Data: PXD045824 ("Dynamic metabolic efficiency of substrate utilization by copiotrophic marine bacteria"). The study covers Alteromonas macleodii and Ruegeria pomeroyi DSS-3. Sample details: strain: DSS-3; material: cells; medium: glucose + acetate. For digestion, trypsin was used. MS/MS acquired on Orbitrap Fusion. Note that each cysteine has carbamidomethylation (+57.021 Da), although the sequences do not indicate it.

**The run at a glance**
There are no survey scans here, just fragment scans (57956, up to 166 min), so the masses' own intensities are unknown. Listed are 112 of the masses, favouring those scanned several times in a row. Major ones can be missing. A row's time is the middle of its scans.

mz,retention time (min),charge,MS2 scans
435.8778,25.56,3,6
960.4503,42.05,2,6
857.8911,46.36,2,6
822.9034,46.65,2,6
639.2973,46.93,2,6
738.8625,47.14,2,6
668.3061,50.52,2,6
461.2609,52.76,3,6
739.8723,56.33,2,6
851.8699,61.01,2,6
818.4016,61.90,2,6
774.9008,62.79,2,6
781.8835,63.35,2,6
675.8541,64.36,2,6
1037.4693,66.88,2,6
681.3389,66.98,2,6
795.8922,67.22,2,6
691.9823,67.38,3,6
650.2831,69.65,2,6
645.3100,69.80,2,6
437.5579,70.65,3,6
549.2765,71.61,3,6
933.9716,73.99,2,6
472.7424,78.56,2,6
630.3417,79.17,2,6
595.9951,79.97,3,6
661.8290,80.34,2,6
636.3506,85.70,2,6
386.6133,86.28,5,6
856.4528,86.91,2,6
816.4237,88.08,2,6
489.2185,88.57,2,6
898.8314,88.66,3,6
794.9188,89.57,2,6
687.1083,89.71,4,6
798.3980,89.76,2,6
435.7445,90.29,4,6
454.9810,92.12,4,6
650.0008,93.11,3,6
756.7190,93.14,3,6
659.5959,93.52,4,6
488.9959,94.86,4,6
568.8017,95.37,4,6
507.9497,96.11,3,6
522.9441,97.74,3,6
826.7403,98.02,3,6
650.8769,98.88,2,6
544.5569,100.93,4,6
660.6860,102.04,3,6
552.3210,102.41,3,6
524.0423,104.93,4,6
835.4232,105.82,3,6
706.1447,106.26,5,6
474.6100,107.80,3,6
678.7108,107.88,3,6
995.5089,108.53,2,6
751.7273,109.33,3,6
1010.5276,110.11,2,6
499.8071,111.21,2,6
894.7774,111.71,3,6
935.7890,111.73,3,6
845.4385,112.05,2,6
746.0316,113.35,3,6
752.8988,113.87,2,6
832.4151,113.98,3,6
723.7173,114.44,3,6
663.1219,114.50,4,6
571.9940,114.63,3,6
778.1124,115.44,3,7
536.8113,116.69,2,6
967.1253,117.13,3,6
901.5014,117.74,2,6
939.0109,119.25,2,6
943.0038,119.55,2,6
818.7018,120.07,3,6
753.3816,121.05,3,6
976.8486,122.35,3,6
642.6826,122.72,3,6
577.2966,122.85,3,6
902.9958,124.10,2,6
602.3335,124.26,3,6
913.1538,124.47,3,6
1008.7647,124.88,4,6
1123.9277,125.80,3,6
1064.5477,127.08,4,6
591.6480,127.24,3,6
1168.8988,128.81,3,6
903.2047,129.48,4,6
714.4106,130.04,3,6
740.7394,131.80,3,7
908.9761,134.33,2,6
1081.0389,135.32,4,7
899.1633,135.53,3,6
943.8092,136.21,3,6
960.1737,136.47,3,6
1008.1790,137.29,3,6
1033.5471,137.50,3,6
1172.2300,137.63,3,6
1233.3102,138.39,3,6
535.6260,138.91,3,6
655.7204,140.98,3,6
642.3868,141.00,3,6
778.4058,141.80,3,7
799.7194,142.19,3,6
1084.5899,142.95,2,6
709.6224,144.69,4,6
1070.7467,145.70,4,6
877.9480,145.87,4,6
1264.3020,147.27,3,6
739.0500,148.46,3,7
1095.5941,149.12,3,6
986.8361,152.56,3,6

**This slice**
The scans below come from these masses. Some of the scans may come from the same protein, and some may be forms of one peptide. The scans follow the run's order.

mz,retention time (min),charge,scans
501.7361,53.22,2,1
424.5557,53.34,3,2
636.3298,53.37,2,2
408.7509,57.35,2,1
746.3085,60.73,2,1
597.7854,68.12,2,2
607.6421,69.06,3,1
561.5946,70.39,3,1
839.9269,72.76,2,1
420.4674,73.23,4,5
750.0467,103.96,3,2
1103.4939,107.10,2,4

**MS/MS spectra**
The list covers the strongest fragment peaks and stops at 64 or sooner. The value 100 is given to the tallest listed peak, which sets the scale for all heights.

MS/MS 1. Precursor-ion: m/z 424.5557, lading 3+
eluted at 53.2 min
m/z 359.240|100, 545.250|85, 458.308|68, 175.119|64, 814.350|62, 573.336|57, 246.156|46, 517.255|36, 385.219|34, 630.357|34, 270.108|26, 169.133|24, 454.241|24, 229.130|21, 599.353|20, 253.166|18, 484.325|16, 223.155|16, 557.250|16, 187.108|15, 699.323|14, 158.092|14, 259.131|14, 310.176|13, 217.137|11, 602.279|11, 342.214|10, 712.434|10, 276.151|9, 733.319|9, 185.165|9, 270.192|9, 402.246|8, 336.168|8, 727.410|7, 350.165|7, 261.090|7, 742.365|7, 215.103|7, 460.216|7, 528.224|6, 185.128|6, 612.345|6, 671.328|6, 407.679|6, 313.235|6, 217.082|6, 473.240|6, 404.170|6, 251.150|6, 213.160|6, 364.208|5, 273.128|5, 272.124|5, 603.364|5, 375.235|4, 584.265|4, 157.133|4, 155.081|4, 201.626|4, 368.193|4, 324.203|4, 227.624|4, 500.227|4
Sequences that fit:
1. LRDCPGDVLAR, 0.99
Source protein: NADH-quinone oxidoreductase subunit D (nuoD, Q5LPR7)
Annotated peaks:
  155.081 PG internal
  157.133 LA-CO internal
  158.092 y1-NH3
  175.119 y1
  185.128 LA internal
  185.165 VL-CO internal
  187.108 DV-CO internal
  213.160 VL internal
  215.103 DV internal
  229.130 y2-NH3
  246.156 y2
  253.166 b2-NH3
  270.108 PGD internal
  270.192 b2
  272.124 GDV internal
  273.128 b4(2+)
  342.214 y3-NH3
  350.165 b6(2+)
  359.240 y3
  364.208 y7(2+)
  368.193 b3-NH3
  385.219 b3
  407.679 b7(2+)
  458.308 y4
  517.255 a4
  528.224 b4-NH3
  545.250 b4
  573.336 y5
  612.345 y6-H2O
  630.357 y6
  671.328 a6
  699.323 b6
  727.410 y7
  814.350 b7

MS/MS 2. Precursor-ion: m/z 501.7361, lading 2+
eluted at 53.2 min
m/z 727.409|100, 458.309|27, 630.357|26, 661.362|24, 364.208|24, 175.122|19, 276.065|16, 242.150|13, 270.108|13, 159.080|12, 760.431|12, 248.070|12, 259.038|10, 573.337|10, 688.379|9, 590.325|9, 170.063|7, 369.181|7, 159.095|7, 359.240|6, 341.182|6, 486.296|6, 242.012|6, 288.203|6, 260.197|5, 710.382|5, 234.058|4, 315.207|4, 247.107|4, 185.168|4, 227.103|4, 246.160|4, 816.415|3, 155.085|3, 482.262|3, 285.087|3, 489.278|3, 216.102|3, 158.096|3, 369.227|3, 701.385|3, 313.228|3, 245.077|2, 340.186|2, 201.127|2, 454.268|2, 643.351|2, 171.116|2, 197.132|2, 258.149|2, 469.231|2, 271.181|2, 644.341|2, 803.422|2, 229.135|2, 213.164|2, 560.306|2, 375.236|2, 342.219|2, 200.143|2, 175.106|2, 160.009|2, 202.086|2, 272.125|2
Against scan 1, the neutral mass is about 269.19 Da lighter. Shared peaks include scan 1's y3, y4, y5, y6, y7 and y7(2+). Shifted by that mass: that scan's b4 to 276.065 (b2 here).
Sequences that fit:
1. DCPGDVLAR, 0.99
Source protein: NADH-quinone oxidoreductase subunit D (nuoD, Q5LPR7)
Annotated peaks:
  248.070 a2
  270.108 PGD internal
  272.125 GDV internal
  276.065 b2
  359.240 y3
  364.208 y7(2+)
  458.309 y4
  482.262 PGDVL internal
  573.337 y5
  630.357 y6
  710.382 y7-NH3
  727.409 y7
Probably mixed in: AGLVATNSIR, charge 2, m/z 501.29; its peaks: b3 242.150, y2 288.203, y3 375.236, y4 489.278, y5 590.325, y6 661.362, y7 760.431

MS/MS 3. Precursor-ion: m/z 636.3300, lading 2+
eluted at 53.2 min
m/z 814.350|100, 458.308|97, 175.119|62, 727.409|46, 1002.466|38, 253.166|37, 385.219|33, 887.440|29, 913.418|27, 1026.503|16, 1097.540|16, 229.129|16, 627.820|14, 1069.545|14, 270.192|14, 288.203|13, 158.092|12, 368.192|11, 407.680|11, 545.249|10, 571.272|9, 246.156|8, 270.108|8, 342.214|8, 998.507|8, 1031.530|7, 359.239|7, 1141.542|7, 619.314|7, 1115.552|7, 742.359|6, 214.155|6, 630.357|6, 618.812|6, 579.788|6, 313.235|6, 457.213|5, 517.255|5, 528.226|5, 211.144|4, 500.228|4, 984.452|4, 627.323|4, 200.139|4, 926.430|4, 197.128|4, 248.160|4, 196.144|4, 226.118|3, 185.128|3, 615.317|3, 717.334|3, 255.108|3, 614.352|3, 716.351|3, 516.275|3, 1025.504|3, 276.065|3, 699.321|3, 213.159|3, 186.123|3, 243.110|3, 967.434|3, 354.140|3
Same neutral mass as scan 1, at another charge and at about the same time. Recurring here: scan 1's b7, b7(2+), y1, y2, y3, y4, y6 and y7.
Sequences that fit:
1. LRDCPGDVLAR, 0.99
Source protein: NADH-quinone oxidoreductase subunit D (nuoD, Q5LPR7)
Annotated peaks:
  158.092 y1-NH3
  175.119 y1
  185.128 LA internal
  213.159 VL internal
  229.129 y2-NH3
  246.156 y2
  253.166 b2-NH3
  270.108 PGD internal
  270.192 b2
  276.065 DC internal
  342.214 y3-NH3
  359.239 y3
  368.192 b3-NH3
  385.219 b3
  407.680 b7(2+)
  457.213 b8(2+)
  458.308 y4
  517.255 a4
  528.226 b4-NH3
  545.249 b4
  571.272 y10-NH3(2+)
  579.788 y10(2+)
  627.323 precursor-H2O(2+)
  627.820 precursor-NH3(2+)
  630.357 y6
  699.321 b6
  727.409 y7
  814.350 b7
  887.440 y8
  913.418 b8
  984.452 y9-H2O
  998.507 a9
  1002.466 y9
  1026.503 b9
  1069.545 a10
  1097.540 b10
  1141.542 y10-NH3

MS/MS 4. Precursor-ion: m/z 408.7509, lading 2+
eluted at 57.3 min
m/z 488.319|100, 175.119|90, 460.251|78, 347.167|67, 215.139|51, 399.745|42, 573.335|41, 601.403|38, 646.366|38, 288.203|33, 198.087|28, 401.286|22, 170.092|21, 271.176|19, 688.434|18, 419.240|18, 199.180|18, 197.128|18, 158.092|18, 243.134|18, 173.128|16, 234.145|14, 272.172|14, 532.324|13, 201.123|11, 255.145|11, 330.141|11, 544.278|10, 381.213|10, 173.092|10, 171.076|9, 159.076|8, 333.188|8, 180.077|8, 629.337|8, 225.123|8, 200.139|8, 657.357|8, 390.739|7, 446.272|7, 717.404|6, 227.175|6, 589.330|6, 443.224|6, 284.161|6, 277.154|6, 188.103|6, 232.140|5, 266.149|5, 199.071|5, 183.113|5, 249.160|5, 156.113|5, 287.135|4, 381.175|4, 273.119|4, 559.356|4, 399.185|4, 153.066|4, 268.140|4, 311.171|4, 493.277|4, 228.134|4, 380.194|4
Sequences that fit:
1. QSISIIR, 0.99
Source protein: NADH-quinone oxidoreductase subunit D (nuoD, Q5LPR7)
Annotated peaks:
  158.092 y1-NH3
  175.119 y1
  188.103 a2
  198.087 b2-H2O
  199.071 b2-NH3
  271.176 y2-NH3
  288.203 y2
  311.171 b3-H2O
  399.185 b4-NH3
  399.745 precursor-H2O(2+)
  401.286 y3
  488.319 y4
  601.403 y5
  688.434 y6
Probably mixed in: TANIFPR, charge 2, m/z 409.73; its peaks: b2 173.092, y2 272.172, b3 287.135, y3 419.240, y4 532.324, y5 646.366, y6 717.404

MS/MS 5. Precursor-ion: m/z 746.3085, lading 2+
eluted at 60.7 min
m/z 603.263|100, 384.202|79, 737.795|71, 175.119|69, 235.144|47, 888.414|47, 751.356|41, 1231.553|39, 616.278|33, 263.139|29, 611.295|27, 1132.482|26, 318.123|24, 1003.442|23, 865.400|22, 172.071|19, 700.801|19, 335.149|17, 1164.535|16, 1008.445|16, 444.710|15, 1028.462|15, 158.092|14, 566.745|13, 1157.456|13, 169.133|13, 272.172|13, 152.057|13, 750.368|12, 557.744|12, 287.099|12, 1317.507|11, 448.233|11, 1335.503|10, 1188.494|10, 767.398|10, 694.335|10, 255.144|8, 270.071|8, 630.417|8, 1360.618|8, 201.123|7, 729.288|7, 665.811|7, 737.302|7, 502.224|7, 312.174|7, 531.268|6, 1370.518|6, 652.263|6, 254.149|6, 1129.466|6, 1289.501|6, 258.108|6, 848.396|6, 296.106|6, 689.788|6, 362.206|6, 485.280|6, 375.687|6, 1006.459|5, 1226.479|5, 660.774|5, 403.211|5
Sequences that fit:
1. NGDCYDRYLCR, 0.99
Source protein: NADH-quinone oxidoreductase subunit D (nuoD, Q5LPR7)
Annotated peaks:
  158.092 y1-NH3
  172.071 b2
  175.119 y1
  270.071 b3-NH3
  287.099 b3
  318.123 y2-NH3
  335.149 y2
  375.687 y5-NH3(2+)
  384.202 y5(2+)
  448.233 y3
  603.263 y8(2+)
  611.295 y4
  652.263 y9-NH3(2+)
  660.774 y9(2+)
  737.302 precursor-H2O(2+)
  737.795 precursor-NH3(2+)
  750.368 y5-NH3
  767.398 y5
  865.400 y6-NH3
  1028.462 y7-NH3
  1129.466 a9
  1157.456 b9
  1188.494 y8-NH3
  1289.501 a10
  1317.507 b10

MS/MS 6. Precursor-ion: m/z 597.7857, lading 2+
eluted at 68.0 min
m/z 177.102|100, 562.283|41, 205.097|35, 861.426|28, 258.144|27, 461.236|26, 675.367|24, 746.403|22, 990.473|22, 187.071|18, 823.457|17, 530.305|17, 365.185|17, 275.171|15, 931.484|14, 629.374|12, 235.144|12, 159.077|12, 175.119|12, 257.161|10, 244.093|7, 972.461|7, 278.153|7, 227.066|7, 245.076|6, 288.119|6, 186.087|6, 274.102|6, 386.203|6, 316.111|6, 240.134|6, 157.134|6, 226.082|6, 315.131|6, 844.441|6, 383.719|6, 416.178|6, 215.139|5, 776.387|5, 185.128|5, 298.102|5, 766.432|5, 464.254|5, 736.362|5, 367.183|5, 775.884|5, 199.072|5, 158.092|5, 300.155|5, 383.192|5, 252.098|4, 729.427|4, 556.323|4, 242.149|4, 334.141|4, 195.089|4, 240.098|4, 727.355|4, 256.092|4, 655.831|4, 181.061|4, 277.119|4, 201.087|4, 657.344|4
Sequences that fit:
1. GFEDALTGEQK, 0.99
Source protein: NADH-quinone oxidoreductase subunit D (nuoD, Q5LPR7)
Annotated peaks:
  157.134 AL-CO internal
  159.077 TG internal
  177.102 a2
  185.128 AL internal
  187.071 DA internal
  205.097 b2
  215.139 LT internal
  227.066 ED-H2O internal
  245.076 ED internal
  257.161 y2-H2O
  258.144 y2-NH3
  275.171 y2
  277.119 FE internal
  288.119 TGE internal
  298.102 EDA-H2O internal
  300.155 DAL internal
  315.131 GEQ internal
  316.111 EDA internal
  334.141 b3
  386.203 y3-H2O
  416.178 TGEQ internal
  461.236 y4
  562.283 y5
  675.367 y6
  746.403 y7
  861.426 y8
  972.461 y9-H2O
  990.473 y9

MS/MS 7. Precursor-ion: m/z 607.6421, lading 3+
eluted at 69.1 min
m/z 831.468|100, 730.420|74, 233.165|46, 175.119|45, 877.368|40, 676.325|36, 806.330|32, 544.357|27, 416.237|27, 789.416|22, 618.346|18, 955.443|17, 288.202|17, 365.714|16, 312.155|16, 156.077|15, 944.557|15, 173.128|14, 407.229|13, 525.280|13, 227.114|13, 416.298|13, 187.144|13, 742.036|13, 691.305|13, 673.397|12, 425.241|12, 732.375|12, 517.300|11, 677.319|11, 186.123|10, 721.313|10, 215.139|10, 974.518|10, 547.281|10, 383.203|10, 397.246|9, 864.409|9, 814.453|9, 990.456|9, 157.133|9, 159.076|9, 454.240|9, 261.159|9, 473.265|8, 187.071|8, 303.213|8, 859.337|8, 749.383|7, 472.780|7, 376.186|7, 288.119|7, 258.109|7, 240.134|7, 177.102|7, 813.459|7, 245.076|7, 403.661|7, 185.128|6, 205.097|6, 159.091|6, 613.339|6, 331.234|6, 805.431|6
Sequences that fit:
1. DGGKGFEDALTGEQKIR, 0.99
Source protein: NADH-quinone oxidoreductase subunit D (nuoD, Q5LPR7)
Annotated peaks:
  157.133 AL-CO internal
  159.076 TG internal
  175.119 y1
  177.102 GF-CO internal
  185.128 AL internal
  186.123 GK internal
  187.071 DA internal
  187.144 LT-CO internal
  205.097 GF internal
  215.139 LT internal
  245.076 ED internal
  258.109 EQ internal
  288.119 TGE internal
  288.202 y2
  365.714 y6(2+)
  407.229 y7-H2O(2+)
  416.237 y7(2+)
  416.298 y3
  472.780 y8(2+)
  544.357 y4
  673.397 y5
  691.305 b7
  730.420 y6
  732.375 y13(2+)
  806.330 b8
  813.459 y7-H2O
  831.468 y7
  877.368 b9
  944.557 y8
  990.456 b10
Probably mixed in: FIDESVAAGVAH, charge 2, m/z 608.30; its peaks: y1 156.077, y2 227.114, b2 261.159, b3 376.186, y4 383.203, y5 454.240, y6 525.280, y10 955.443

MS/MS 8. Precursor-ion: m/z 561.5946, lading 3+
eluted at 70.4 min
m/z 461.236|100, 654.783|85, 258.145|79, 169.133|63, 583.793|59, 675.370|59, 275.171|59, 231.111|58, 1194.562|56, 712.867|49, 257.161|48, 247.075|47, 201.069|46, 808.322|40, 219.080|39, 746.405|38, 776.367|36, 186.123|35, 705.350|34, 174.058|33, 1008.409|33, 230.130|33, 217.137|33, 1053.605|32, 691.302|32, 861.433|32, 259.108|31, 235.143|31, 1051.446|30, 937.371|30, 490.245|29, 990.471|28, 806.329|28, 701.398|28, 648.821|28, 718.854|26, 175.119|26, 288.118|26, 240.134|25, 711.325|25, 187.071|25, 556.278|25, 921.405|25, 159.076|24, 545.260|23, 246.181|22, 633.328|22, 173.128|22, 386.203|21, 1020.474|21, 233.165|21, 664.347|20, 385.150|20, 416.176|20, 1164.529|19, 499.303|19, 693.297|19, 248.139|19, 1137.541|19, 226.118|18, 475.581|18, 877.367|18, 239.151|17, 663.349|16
Compared with scan 6, this peptide measures about 488.21 Da heavier. Recurring here: scan 6's y2, y4, y6, y7, y8 and y9. Shifted by that mass: that scan's b2 to 693.297 (b7 here).
Sequences that fit:
1. MDGGKGFEDALTGEQK, 0.99
Source protein: NADH-quinone oxidoreductase subunit D (nuoD, Q5LPR7)
Annotated peaks:
  219.080 a2
  247.075 b2
  257.161 y2-H2O
  258.145 y2-NH3
  275.171 y2
  288.118 TGE internal
  386.203 y3-H2O
  416.176 TGEQ internal
  461.236 y4
  545.260 y5-NH3
  675.370 y6
  693.297 b7
  718.854 y14(2+)
  746.405 y7
  776.367 y15(2+)
  861.433 y8
  937.371 b9
  990.471 y9
  1008.409 b10
  1137.541 y10
  1194.562 y11

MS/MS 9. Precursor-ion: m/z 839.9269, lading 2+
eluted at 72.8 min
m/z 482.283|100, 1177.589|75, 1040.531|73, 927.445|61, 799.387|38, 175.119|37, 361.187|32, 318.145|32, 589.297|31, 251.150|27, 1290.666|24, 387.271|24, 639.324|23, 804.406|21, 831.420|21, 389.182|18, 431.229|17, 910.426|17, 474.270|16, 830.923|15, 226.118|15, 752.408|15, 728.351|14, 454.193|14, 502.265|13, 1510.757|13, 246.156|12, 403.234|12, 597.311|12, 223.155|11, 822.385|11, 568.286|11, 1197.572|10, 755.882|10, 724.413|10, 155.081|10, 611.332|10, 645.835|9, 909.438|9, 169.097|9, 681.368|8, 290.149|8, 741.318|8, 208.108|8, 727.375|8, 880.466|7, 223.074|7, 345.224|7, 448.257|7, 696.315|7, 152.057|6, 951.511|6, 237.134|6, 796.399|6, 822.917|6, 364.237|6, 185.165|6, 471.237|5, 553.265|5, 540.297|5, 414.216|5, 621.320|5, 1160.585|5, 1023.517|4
Sequences that fit:
1. APGYLHLQAMDHVAR, 0.99
Source protein: NADH-quinone oxidoreductase subunit D (nuoD, Q5LPR7)
Annotated peaks:
  155.081 PG internal
  169.097 b2
  175.119 y1
  208.108 b3-H2O
  223.155 LH-CO internal
  226.118 b3
  237.134 HV internal
  246.156 y2
  251.150 LH internal
  318.145 PGY internal
  345.224 y3
  361.187 a4
  364.237 LHL internal
  389.182 b4
  414.216 YLH internal
  431.229 PGYL internal
  471.237 GYLH internal
  474.270 a5
  482.283 y4
  502.265 b5
  568.286 PGYLH internal
  589.297 y10(2+)
  597.311 y5
  611.332 a6
  621.320 b6-H2O
  639.324 b6
  645.835 y11(2+)
  681.368 PGYLHL internal
  724.413 a7
  727.375 y12(2+)
  728.351 y6
  752.408 b7
  755.882 y13(2+)
  799.387 y7
  804.406 y14(2+)
  830.923 precursor-H2O(2+)
  831.420 precursor-NH3(2+)
  880.466 b8
  909.438 y8-H2O
  910.426 y8-NH3
  927.445 y8
  951.511 b9
  1040.531 y9
  1177.589 y10
  1197.572 b11
  1290.666 y11
  1510.757 y13

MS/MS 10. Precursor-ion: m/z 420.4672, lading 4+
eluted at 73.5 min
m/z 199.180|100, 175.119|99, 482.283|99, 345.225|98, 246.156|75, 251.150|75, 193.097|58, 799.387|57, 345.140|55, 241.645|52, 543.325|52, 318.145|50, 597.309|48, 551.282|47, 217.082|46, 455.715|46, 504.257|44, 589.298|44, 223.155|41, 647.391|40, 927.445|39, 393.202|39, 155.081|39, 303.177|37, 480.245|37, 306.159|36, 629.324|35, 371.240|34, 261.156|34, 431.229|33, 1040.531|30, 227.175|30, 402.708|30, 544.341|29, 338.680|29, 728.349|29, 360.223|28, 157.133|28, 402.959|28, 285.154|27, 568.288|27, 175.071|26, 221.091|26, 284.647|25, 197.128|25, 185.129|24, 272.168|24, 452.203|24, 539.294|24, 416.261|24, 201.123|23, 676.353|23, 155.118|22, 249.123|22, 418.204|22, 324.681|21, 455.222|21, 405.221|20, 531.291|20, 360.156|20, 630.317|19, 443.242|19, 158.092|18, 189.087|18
Same neutral mass as scan 9, at another charge. The peaks in common include that scan's y3, y4, y5, y6, y7, y8, y9 and y10(2+).
Sequences that fit:
1. APGYLHLQAMDHVAR, 0.99
Source protein: NADH-quinone oxidoreductase subunit D (nuoD, Q5LPR7)
Annotated peaks:
  158.092 y1-NH3
  175.119 y1
  241.645 y4(2+)
  246.156 y2
  318.145 PGY internal
  345.225 y3
  393.202 y10(3+)
  402.708 y14(4+)
  402.959 y14(4+) isotope
  431.229 PGYL internal
  455.222 y8-H2O(2+)
  455.715 y8-NH3(2+)
  482.283 y4
  504.257 y13(3+)
  568.288 PGYLH internal
  589.298 y10(2+)
  597.309 y5
  728.349 y6
  799.387 y7
  927.445 y8
  1040.531 y9

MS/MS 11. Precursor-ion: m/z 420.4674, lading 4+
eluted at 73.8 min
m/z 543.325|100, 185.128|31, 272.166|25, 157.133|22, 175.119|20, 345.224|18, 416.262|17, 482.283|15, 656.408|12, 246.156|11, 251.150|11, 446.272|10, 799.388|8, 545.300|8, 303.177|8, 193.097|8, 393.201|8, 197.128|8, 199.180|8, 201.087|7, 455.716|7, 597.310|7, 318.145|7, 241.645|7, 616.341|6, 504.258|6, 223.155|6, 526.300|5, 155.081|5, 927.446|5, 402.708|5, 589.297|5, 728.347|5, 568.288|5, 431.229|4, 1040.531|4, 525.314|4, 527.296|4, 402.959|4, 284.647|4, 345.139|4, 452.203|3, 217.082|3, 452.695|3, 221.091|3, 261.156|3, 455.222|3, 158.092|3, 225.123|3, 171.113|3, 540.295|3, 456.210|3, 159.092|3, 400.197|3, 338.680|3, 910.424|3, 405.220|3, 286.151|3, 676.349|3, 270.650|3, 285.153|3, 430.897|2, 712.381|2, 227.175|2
The same precursor as scan 10 and at about the same time. Recurring here: scan 10's y6, y7, y8, y9, y10(2+), y10(3+), y13(3+) and y14(4+).
Sequences that fit:
1. APGYLHLQAMDHVAR, 0.99
Source protein: NADH-quinone oxidoreductase subunit D (nuoD, Q5LPR7)
Annotated peaks:
  158.092 y1-NH3
  175.119 y1
  241.645 y4(2+)
  246.156 y2
  318.145 PGY internal
  345.224 y3
  393.201 y10(3+)
  400.197 y7(2+)
  402.708 y14(4+)
  402.959 y14(4+) isotope
  430.897 y11(3+)
  431.229 PGYL internal
  455.222 y8-H2O(2+)
  455.716 y8-NH3(2+)
  482.283 y4
  504.258 y13(3+)
  527.296 YLHL internal
  568.288 PGYLH internal
  589.297 y10(2+)
  597.310 y5
  728.347 y6
  799.388 y7
  910.424 y8-NH3
  927.446 y8
  1040.531 y9

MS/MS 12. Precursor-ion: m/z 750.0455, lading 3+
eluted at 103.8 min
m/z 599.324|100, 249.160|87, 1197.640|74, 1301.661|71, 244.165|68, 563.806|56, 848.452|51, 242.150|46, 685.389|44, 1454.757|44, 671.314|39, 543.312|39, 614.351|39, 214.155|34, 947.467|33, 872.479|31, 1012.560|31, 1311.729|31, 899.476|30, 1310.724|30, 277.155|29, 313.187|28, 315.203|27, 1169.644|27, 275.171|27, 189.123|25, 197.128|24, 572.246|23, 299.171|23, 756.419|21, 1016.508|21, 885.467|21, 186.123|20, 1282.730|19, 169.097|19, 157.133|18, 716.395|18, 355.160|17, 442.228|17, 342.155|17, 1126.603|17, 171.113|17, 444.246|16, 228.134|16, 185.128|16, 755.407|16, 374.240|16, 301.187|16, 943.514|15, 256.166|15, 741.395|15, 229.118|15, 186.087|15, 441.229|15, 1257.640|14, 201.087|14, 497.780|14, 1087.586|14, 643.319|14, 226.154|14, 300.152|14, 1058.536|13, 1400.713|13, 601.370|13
Sequences that fit:
1. LYTEGFHVPAGEVYAAVEAPK, 0.90
Source protein: NADH-quinone oxidoreductase subunit D (nuoD, Q5LPR7)
Annotated peaks:
  226.154 y2-H2O
  242.150 AAV internal
  244.165 y2
  249.160 a2
  277.155 b2
  315.203 y3
  342.155 GFH internal
  355.160 PAGE internal
  444.246 y4
  543.312 y5
  614.351 y6
  685.389 y7
  848.452 y8
  947.467 b8

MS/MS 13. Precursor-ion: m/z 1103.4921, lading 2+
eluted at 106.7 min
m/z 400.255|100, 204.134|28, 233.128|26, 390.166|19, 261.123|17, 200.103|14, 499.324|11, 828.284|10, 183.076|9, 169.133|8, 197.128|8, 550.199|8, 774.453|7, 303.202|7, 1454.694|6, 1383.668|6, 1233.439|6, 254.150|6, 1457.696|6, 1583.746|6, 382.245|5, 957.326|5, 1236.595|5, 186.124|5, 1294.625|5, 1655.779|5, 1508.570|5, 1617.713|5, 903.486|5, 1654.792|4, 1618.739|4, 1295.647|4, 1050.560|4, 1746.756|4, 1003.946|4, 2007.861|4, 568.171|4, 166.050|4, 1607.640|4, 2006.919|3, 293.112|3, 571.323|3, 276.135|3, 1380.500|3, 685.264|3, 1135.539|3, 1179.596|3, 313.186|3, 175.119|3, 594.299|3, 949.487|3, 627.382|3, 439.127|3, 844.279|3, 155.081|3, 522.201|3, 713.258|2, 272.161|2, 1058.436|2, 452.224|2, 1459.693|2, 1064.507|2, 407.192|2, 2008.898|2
Sequences that fit:
1. AQPYECYDEFEFQVPVGK, 0.99
Source protein: NADH-quinone oxidoreductase subunit D (nuoD, Q5LPR7)
Annotated peaks:
  169.133 VP-CO internal
  183.076 b2-NH3
  186.124 y2-H2O
  197.128 VP internal
  200.103 b2
  204.134 y2
  233.128 PY-CO internal
  254.150 PVG internal
  261.123 PY internal
  276.135 FQ internal
  293.112 YE internal
  303.202 y3
  382.245 y4-H2O
  390.166 PYE internal
  400.255 y4
  439.127 CYD internal
  499.324 y5
  550.199 PYEC internal
  568.171 ECYD internal
  627.382 y6
  713.258 PYECY internal
  774.453 y7
  828.284 PYECYD internal
  903.486 y8
  1003.946 y16(2+)
  1050.560 y9
  1179.596 y10
  1294.625 y11
  1457.696 y12
  1617.713 y13
  1746.756 y14

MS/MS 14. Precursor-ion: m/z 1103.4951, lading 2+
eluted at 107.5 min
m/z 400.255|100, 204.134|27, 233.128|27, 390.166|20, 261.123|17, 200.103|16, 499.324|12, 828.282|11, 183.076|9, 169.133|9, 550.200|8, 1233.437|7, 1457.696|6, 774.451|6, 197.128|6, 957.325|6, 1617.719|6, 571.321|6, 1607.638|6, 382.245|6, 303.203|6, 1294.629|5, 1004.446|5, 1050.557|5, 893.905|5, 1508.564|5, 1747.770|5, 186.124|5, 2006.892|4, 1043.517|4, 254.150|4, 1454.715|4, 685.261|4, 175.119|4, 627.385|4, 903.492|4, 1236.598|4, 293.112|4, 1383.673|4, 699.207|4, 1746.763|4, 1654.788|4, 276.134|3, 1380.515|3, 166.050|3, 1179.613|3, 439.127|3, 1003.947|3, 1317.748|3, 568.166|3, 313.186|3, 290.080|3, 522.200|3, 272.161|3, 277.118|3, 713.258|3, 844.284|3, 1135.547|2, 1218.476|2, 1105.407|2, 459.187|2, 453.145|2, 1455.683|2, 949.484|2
The same precursor as scan 13. Recurring here: scan 13's y8, y9, y10, y11, y12, y13, y14 and y16(2+).
Sequences that fit:
1. AQPYECYDEFEFQVPVGK, 0.99
Source protein: NADH-quinone oxidoreductase subunit D (nuoD, Q5LPR7)
Annotated peaks:
  169.133 VP-CO internal
  183.076 b2-NH3
  186.124 y2-H2O
  197.128 VP internal
  200.103 b2
  204.134 y2
  233.128 PY-CO internal
  254.150 PVG internal
  261.123 PY internal
  276.134 FQ internal
  277.118 EF internal
  290.080 EC internal
  293.112 YE internal
  303.203 y3
  382.245 y4-H2O
  390.166 PYE internal
  400.255 y4
  439.127 CYD internal
  453.145 YEC internal
  499.324 y5
  550.200 PYEC internal
  568.166 ECYD internal
  627.385 y6
  713.258 PYECY internal
  774.451 y7
  828.282 PYECYD internal
  903.492 y8
  1003.947 y16(2+)
  1004.446 y16(2+) isotope
  1050.557 y9
  1179.613 y10
  1294.629 y11
  1457.696 y12
  1617.719 y13
  1746.763 y14
  1747.770 y14 isotope
  2006.892 y16

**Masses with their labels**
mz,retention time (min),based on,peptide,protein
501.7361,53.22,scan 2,DCPGDVLAR,nuoD
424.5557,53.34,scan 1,LRDCPGDVLAR,nuoD
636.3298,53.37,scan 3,LRDCPGDVLAR,nuoD
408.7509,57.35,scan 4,QSISIIR,nuoD
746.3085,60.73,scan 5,NGDCYDRYLCR,nuoD
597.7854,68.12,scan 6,GFEDALTGEQK,nuoD
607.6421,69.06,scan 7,DGGKGFEDALTGEQKIR,nuoD
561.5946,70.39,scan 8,MDGGKGFEDALTGEQK,nuoD
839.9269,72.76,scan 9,APGYLHLQAMDHVAR,nuoD
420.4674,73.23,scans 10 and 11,APGYLHLQAMDHVAR,nuoD
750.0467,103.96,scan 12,LYTEGFHVPAGEVYAAVEAPK,nuoD
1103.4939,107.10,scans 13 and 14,AQPYECYDEFEFQVPVGK,nuoD

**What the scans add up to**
- Scans 1, 2, 3, 4, 5, 6, 7, 8, 9, 10, 11, 12, 13 and 14: 10 peptides of NADH-quinone oxidoreductase subunit D (nuoD, Q5LPR7). These scans cover residues 2-19, 246-274, 280-286, 292-302, 326-346 and 368-382 of its 405 residues.